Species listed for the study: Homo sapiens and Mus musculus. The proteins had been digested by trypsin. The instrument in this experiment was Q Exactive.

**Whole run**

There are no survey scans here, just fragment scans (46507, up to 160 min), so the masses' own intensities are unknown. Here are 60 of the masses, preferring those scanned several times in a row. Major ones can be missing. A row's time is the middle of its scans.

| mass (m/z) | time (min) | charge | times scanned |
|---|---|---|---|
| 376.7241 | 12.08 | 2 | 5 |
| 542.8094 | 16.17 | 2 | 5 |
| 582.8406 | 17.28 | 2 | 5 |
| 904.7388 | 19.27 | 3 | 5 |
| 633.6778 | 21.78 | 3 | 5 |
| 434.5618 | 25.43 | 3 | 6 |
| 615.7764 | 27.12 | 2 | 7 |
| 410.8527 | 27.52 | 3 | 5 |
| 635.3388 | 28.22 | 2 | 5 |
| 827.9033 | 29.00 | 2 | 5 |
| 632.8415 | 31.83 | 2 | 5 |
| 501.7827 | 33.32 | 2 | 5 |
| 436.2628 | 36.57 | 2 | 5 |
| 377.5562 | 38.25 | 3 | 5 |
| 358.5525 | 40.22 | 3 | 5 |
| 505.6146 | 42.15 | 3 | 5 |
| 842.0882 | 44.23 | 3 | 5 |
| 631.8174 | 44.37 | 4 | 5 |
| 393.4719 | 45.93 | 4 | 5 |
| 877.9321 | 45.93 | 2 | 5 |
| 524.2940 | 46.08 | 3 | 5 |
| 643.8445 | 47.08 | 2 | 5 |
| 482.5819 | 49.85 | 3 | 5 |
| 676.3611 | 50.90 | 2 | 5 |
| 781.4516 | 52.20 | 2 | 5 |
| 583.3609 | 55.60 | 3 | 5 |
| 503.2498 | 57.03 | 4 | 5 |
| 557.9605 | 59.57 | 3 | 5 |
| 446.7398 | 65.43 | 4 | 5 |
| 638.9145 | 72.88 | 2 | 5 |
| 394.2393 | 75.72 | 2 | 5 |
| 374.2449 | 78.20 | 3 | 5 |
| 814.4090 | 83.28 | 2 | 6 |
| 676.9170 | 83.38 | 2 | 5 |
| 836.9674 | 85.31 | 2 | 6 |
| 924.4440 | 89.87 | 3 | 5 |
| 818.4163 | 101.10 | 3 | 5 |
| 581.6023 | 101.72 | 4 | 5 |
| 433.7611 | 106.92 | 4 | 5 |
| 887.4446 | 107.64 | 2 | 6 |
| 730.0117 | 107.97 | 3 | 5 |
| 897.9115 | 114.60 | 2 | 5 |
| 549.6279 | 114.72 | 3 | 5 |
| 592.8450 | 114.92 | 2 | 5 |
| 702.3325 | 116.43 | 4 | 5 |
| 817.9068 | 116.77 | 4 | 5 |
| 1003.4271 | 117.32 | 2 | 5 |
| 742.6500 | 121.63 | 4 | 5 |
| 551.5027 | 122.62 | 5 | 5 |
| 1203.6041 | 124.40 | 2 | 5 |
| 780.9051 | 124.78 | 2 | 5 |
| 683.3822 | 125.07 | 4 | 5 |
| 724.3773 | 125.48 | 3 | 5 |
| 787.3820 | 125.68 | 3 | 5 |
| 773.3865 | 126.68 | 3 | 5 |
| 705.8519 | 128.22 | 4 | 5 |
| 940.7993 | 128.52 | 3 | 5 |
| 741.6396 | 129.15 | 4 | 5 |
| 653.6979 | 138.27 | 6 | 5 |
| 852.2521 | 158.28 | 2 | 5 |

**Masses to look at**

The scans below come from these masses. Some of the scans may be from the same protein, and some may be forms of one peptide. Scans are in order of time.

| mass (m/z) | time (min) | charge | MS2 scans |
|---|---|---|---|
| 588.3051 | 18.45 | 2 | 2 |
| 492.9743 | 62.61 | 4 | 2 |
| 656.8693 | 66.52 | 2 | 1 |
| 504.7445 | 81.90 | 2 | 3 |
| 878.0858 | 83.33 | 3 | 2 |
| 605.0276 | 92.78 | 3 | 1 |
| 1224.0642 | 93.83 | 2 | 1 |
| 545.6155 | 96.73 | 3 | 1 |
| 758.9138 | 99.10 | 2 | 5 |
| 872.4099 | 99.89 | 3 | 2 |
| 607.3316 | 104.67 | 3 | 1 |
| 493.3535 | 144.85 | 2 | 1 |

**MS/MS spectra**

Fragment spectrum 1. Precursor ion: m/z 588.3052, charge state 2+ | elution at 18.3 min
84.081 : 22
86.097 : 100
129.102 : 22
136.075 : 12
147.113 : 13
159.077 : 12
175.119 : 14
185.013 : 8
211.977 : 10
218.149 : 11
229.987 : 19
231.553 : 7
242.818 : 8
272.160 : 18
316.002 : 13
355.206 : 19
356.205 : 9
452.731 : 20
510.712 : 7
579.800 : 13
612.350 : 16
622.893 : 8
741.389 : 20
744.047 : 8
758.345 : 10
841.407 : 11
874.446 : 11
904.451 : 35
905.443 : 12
Likeliest peptide: TGIYEEKHAK
How sure: 99%
Ion assignments:
immonium K-NH3: 84.08
immonium L/I: 86.10
y(1)-H2O: 129.10
immonium Y: 136.08
y(1): 147.11
b(2): 159.08
y(2): 218.15
b(3): 272.16
y(3): 355.21
y(7)²⁺: 452.73
precursor-NH3²⁺: 579.80
y(5): 612.35
y(6): 741.39
y(7): 904.45

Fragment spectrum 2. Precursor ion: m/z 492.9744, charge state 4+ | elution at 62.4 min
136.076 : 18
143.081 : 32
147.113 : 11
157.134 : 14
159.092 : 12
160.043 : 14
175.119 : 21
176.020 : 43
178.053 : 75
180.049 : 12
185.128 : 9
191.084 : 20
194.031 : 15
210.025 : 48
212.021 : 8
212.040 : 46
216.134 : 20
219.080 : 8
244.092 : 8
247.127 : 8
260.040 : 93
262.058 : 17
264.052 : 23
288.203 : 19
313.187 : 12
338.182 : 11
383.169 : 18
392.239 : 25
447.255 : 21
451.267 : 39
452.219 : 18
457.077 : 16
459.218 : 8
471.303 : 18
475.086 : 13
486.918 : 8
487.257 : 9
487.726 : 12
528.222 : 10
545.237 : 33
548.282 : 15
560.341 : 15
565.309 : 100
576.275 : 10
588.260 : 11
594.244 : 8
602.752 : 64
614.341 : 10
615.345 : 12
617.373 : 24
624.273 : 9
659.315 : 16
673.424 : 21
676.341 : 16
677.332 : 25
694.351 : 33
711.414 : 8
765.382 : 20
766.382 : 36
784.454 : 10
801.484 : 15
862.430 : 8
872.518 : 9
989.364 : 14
Likeliest peptide: SKNEEKEEDDAENYRL
How sure: 99%
Ion assignments:
immonium Y: 136.08
b(2): 216.13
y(2): 288.20
y(3): 451.27
b(4): 459.22
b(8)²⁺: 487.73
b(9)²⁺: 545.24
y(4)-NH3: 548.28
y(4): 565.31
b(5): 588.26
b(10)-NH3²⁺: 594.24
b(10)²⁺: 602.75
y(5)-H2O: 676.34
y(5)-NH3: 677.33
y(5): 694.35
y(6): 765.38

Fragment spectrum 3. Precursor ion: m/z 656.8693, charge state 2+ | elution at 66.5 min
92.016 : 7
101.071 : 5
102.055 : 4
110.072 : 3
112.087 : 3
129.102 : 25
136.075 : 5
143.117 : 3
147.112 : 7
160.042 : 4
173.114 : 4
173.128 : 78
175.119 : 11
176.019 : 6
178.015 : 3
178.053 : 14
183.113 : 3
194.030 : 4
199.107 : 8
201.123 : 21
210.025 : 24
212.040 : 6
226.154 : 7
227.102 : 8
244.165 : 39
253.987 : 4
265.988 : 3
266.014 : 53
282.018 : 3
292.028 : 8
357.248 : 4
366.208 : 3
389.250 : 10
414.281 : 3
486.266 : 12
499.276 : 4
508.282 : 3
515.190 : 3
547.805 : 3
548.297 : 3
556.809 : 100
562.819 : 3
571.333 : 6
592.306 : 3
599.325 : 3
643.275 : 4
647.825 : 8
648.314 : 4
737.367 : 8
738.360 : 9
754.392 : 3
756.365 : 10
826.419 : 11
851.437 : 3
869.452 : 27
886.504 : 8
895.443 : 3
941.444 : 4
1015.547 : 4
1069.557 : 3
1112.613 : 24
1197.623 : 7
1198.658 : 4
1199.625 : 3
Likeliest peptide: SIPEC[+57.0215]QKLLPK
How sure: 99%
Ion assignments:
immonium Q: 101.07
immonium E: 102.06
y(1)-H2O: 129.10
y(1): 147.11
a(2): 173.13
b(2)-H2O: 183.11
internal-PE-CO: 199.11
b(2): 201.12
y(2)-H2O: 226.15
internal-PE: 227.10
y(2): 244.17
y(3): 357.25
y(8)-H2O²⁺: 499.28
y(8)²⁺: 508.28
internal-PEC[+57.0215]Q: 515.19
y(9)-H2O²⁺: 547.81
y(9)-NH3²⁺: 548.30
y(9)²⁺: 556.81
internal-PEC[+57.0215]QKL: 756.37
y(7): 886.50
y(8): 1015.55
b(9): 1069.56
y(9): 1112.61

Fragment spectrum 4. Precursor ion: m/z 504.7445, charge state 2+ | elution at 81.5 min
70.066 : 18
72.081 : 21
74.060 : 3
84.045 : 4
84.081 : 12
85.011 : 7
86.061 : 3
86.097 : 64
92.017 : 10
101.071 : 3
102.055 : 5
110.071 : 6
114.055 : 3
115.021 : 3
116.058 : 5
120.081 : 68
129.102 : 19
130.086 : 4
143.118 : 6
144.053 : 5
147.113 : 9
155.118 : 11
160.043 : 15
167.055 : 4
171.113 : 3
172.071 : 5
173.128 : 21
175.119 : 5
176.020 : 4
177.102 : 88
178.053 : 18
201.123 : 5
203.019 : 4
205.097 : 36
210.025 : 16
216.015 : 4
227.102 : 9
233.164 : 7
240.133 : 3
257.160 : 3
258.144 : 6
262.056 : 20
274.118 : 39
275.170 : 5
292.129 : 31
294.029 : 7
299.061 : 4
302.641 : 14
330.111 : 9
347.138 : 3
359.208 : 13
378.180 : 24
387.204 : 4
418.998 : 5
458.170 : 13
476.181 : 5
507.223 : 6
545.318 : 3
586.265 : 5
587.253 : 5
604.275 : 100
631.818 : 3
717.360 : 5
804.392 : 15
Likeliest peptide: GFSIPECQK
How sure: 99%
Ion assignments:
immonium P: 70.07
immonium E-H2O: 84.05
immonium K-NH3: 84.08
immonium L/I: 86.10
immonium Q: 101.07
immonium E: 102.06
immonium F: 120.08
y(1)-H2O: 129.10
y(1)-NH3: 130.09
y(1): 147.11
internal-SI-CO: 173.13
a(2): 177.10
internal-SI: 201.12
b(2): 205.10
internal-PE: 227.10
y(2)-H2O: 257.16
y(2)-NH3: 258.14
b(3)-H2O: 274.12
y(2): 275.17
b(3): 292.13
y(5)²⁺: 302.64
internal-PEC: 330.11
y(3): 378.18
b(4)-H2O: 387.20
internal-PECQ: 458.17
y(4): 507.22
y(5)-H2O: 586.27
y(5)-NH3: 587.25
y(5): 604.28
y(6): 717.36
y(7): 804.39

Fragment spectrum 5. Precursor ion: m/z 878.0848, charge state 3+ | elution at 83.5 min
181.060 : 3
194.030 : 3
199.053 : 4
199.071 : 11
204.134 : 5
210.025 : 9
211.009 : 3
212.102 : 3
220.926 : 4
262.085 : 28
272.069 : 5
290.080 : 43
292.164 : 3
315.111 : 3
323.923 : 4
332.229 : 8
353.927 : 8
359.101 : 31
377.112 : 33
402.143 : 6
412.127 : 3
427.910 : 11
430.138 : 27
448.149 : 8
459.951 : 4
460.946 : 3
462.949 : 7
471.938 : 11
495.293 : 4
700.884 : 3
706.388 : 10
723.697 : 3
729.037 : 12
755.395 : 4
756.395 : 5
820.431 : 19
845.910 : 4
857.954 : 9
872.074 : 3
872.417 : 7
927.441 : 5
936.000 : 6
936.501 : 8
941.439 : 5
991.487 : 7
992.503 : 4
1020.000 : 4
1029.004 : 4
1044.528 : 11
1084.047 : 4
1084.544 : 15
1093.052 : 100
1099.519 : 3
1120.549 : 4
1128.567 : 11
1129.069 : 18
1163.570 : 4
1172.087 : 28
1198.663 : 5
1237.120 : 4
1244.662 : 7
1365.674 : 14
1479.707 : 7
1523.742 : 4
Likeliest peptide: C[+57.0215]ESAPGC[+57.0215]GVWQRPVIDNPNYKGK
How sure: 99%
Ion assignments:
y(2): 204.13
internal-NP: 212.10
a(2): 262.09
b(2)-H2O: 272.07
b(2): 290.08
internal-YK: 292.16
internal-PGC[+57.0215]: 315.11
y(3): 332.23
b(3)-H2O: 359.10
b(3): 377.11
b(4)-H2O: 430.14
b(4): 448.15
y(4): 495.29
y(12)²⁺: 700.88
y(6): 706.39
y(13)-NH3²⁺: 756.40
y(7): 820.43
y(14)²⁺: 857.95
precursor-H2O³⁺: 872.07
precursor-NH3³⁺: 872.42
y(16)²⁺: 936.00
y(16)²⁺ isotope: 936.50
y(18)²⁺: 1044.53
y(19)-H2O²⁺: 1084.05
y(19)-NH3²⁺: 1084.54
y(19)²⁺: 1093.05
y(20)²⁺: 1128.57
y(20)²⁺ isotope: 1129.07
y(21)-NH3²⁺: 1163.57
y(21)²⁺: 1172.09
y(11): 1244.66

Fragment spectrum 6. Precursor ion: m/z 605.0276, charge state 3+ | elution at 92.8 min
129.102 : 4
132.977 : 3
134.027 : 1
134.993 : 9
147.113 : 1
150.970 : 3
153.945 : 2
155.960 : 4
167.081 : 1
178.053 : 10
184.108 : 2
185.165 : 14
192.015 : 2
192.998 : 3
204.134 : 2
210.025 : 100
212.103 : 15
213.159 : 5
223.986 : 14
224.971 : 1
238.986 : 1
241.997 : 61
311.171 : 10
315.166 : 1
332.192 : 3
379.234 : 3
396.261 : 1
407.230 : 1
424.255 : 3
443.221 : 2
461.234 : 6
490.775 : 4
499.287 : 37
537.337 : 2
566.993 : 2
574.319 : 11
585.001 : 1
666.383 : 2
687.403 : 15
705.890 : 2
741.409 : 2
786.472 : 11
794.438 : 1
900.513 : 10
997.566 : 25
Likeliest peptide: AQLYKIVPNVLLEQGK
How sure: 90%
Ion assignments:
y(1)-H2O: 129.10
y(1): 147.11
y(2): 204.13
internal-VPN: 311.17
y(3)-NH3: 315.17
y(3): 332.19
internal-IVPN: 424.26
y(4)-H2O: 443.22
y(4): 461.23
y(9)-NH3²⁺: 490.78
y(9)²⁺: 499.29
internal-PNVLL: 537.34
y(5): 574.32
internal-PNVLLE: 666.38
y(6): 687.40
y(7): 786.47
y(8): 900.51
y(9): 997.57

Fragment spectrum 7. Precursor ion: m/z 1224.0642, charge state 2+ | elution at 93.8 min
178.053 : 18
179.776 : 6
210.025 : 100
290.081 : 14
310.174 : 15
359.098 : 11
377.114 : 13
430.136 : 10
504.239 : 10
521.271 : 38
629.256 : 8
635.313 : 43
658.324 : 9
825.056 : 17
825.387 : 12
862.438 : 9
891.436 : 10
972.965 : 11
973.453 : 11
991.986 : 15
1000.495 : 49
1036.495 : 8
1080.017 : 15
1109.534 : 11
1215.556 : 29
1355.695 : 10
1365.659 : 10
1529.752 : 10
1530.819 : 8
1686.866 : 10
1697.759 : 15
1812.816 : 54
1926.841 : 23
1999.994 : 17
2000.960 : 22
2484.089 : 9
Relative to scan 5, this peptide measures about 185.12 Da lighter. Shared peaks include that scan's b(2) and b(3). Shifted by that mass, divided by the ion's charge: scan 5's y(4) to 310.17 (y(2) here), y(6) to 521.27 (y(4) here), y(7) to 635.31 (y(5) here), y(19)²⁺ to 1000.50 (y(17)²⁺ here).
Likeliest peptide: C[+57.0215]ESAPGC[+57.0215]GVWQRPVIDNPNYK
How sure: 90%
Ion assignments:
b(2): 290.08
y(2): 310.17
b(3)-H2O: 359.10
b(3): 377.11
b(4)-H2O: 430.14
y(4)-NH3: 504.24
y(4): 521.27
y(5): 635.31
y(17)-NH3²⁺: 991.99
y(17)²⁺: 1000.50
precursor-NH3²⁺: 1215.56
b(15): 1697.76
b(16): 1812.82
b(17): 1926.84
y(17): 1999.99

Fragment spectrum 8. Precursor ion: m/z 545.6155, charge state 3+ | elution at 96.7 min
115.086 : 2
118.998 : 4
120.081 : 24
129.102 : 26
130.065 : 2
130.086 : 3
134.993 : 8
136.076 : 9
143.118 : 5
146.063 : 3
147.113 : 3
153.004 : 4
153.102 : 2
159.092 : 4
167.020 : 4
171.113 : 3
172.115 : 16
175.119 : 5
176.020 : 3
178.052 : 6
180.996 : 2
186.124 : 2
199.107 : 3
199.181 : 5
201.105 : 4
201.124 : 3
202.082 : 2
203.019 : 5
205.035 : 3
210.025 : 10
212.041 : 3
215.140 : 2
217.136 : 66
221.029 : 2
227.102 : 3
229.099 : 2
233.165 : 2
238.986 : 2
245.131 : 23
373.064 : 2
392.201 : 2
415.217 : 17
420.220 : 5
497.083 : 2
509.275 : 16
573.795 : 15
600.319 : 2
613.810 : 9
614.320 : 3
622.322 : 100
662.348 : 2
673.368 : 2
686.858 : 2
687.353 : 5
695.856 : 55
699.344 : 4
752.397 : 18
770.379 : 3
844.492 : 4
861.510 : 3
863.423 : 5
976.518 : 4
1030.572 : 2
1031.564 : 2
Likeliest peptide: MLFPEAQRLESTGR
How sure: 99%
Ion assignments:
immonium F: 120.08
y(1): 175.12
internal-PE-CO: 199.11
a(2): 217.14
internal-PE: 227.10
b(2): 245.13
b(3): 392.20
y(11)³⁺: 415.22
y(4): 420.22
y(9)²⁺: 509.28
y(10)²⁺: 573.80
y(11)-NH3²⁺: 613.81
y(11)²⁺: 622.32
y(6): 662.35
y(12)-H2O²⁺: 686.86
y(12)²⁺: 695.86
y(13)²⁺: 752.40

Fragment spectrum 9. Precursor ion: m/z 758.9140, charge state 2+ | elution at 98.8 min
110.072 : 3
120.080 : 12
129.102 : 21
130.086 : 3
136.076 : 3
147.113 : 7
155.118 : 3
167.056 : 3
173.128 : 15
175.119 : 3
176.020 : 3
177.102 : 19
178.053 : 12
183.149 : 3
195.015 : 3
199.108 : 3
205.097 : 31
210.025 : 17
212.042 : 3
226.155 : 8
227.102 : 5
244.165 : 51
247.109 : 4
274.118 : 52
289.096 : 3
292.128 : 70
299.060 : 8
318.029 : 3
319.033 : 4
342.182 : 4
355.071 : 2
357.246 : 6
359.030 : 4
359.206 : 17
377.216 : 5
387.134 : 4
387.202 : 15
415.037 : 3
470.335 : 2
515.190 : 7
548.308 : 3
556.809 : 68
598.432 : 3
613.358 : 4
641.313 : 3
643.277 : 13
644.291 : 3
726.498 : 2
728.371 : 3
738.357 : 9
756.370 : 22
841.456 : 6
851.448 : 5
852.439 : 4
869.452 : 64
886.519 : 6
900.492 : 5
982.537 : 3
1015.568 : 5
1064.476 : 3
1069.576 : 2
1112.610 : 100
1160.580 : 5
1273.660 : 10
Compared with scan 3, the neutral mass is about 204.09 Da heavier. Shared peaks include scan 3's y(1), y(2), y(3), y(7), y(8), y(9) and y(9)²⁺. Moved by the same mass: scan 3's b(9) to 1273.66 (b(11) here).
Likeliest peptide: GFSIPEC[+57.0215]QKLLPK
How sure: 99%
Ion assignments:
immonium F: 120.08
y(1)-H2O: 129.10
y(1)-NH3: 130.09
y(1): 147.11
a(2): 177.10
internal-PE-CO: 199.11
b(2): 205.10
y(2)-H2O: 226.16
internal-PE: 227.10
y(2): 244.17
b(3)-H2O: 274.12
internal-C[+57.0215]Q: 289.10
b(3): 292.13
y(3): 357.25
internal-PEC[+57.0215]: 387.13
b(4)-H2O: 387.20
y(4): 470.34
internal-PEC[+57.0215]Q: 515.19
y(9)²⁺: 556.81
y(5): 598.43
y(10)²⁺: 613.36
y(6): 726.50
internal-PEC[+57.0215]QKL: 756.37
y(7): 886.52
y(8): 1015.57
y(9): 1112.61
b(10): 1160.58
b(11): 1273.66

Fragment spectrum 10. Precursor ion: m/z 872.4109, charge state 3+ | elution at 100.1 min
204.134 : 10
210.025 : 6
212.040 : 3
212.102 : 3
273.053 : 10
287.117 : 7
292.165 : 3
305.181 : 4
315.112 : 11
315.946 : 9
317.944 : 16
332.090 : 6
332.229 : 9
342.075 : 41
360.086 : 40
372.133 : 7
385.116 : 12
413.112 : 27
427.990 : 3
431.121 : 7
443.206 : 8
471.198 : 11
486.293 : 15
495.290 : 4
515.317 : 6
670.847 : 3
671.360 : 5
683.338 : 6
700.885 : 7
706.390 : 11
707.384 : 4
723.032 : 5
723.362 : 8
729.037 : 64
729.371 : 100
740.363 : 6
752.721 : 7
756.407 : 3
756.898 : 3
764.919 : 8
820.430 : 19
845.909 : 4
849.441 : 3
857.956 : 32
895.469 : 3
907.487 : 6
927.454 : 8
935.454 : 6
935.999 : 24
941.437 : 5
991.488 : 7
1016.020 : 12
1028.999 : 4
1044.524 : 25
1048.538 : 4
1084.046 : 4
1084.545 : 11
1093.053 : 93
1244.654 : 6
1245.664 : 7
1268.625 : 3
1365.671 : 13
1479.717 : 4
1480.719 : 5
Likeliest peptide: no peptide assigned

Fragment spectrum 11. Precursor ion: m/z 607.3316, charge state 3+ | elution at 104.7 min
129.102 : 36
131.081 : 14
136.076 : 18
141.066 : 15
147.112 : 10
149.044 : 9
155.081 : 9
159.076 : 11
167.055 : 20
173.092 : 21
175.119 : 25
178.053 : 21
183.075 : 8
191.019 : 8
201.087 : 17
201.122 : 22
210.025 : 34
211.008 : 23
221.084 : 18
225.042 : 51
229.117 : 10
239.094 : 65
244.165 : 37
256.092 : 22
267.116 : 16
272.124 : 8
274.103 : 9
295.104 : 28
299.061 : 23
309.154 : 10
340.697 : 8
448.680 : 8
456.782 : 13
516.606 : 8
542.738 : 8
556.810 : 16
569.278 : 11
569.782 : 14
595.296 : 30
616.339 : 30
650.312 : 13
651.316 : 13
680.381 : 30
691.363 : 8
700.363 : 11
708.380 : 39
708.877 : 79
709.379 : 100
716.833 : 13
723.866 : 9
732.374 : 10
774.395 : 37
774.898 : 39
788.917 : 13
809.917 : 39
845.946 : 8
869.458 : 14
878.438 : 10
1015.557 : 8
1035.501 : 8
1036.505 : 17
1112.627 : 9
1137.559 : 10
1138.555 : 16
Compared with scan 9, this peptide measures about 303.16 Da heavier. Shared peaks include that scan's y(1), y(2), y(8) and y(9)²⁺. Shifted by that mass: scan 9's b(3) to 595.30 (b(5) here).
Likeliest peptide: FRGFSIPEC[+57.0215]QKLLPK
How sure: 90%
Ion assignments:
y(1)-H2O: 129.10
y(1): 147.11
y(2): 244.17
y(9)²⁺: 556.81
b(5): 595.30
a(6): 680.38
b(6): 708.38
b(12)-NH3²⁺: 723.87
b(12)²⁺: 732.37
b(13)²⁺: 788.92
y(8): 1015.56

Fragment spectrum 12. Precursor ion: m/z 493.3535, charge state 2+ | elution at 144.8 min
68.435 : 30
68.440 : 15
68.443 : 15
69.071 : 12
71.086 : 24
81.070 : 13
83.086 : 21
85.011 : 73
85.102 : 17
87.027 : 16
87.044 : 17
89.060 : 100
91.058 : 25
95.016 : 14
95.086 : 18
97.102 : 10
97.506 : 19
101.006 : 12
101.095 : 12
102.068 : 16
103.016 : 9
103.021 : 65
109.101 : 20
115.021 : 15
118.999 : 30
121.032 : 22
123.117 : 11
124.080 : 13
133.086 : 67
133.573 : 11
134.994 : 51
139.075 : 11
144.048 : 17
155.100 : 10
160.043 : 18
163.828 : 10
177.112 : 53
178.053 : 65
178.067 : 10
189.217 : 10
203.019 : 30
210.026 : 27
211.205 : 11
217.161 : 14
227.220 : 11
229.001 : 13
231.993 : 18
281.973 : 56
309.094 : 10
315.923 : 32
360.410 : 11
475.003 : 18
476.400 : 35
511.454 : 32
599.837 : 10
Likeliest peptide: no reliable match

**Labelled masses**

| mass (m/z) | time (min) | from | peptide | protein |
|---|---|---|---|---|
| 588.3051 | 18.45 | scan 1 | TGIYEEKHAK | CANX |
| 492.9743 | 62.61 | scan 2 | SKNEEKEEDDAENYRL | TFB1M |
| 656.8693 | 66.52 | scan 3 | SIPEC[+57.0215]QKLLPK | CS |
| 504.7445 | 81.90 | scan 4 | GFSIPECQK | CS |
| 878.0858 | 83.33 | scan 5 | C[+57.0215]ESAPGC[+57.0215]GVWQRPVIDNPNYKGK | CANX |
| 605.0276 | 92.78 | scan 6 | AQLYKIVPNVLLEQGK | CS |
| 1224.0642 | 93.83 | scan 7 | C[+57.0215]ESAPGC[+57.0215]GVWQRPVIDNPNYK | CANX |
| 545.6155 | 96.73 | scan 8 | MLFPEAQRLESTGR | TFB1M |
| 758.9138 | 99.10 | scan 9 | GFSIPEC[+57.0215]QKLLPK | CS |
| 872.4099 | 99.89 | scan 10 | unknown | - |
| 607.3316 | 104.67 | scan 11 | FRGFSIPEC[+57.0215]QKLLPK | CS |
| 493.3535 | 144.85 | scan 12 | unknown | - |

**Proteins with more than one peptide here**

- Scans 1, 5 and 7: 3 peptides of Calnexin (CANX, P27824). These scans cover residues 211-220 and 360-382 of its 592 residues.
- Scans 2 and 8: 2 peptides of Dimethyladenosine transferase 1, mitochondrial (TFB1M, Q8WVM0). These scans cover residues 266-279 and 331-346 of its 346 residues.
- Scans 3, 4, 6, 9 and 11: 5 peptides of Citrate synthase, mitochondrial (CS, O75390). These scans cover residues 93-107 and 378-393 of its 466 residues.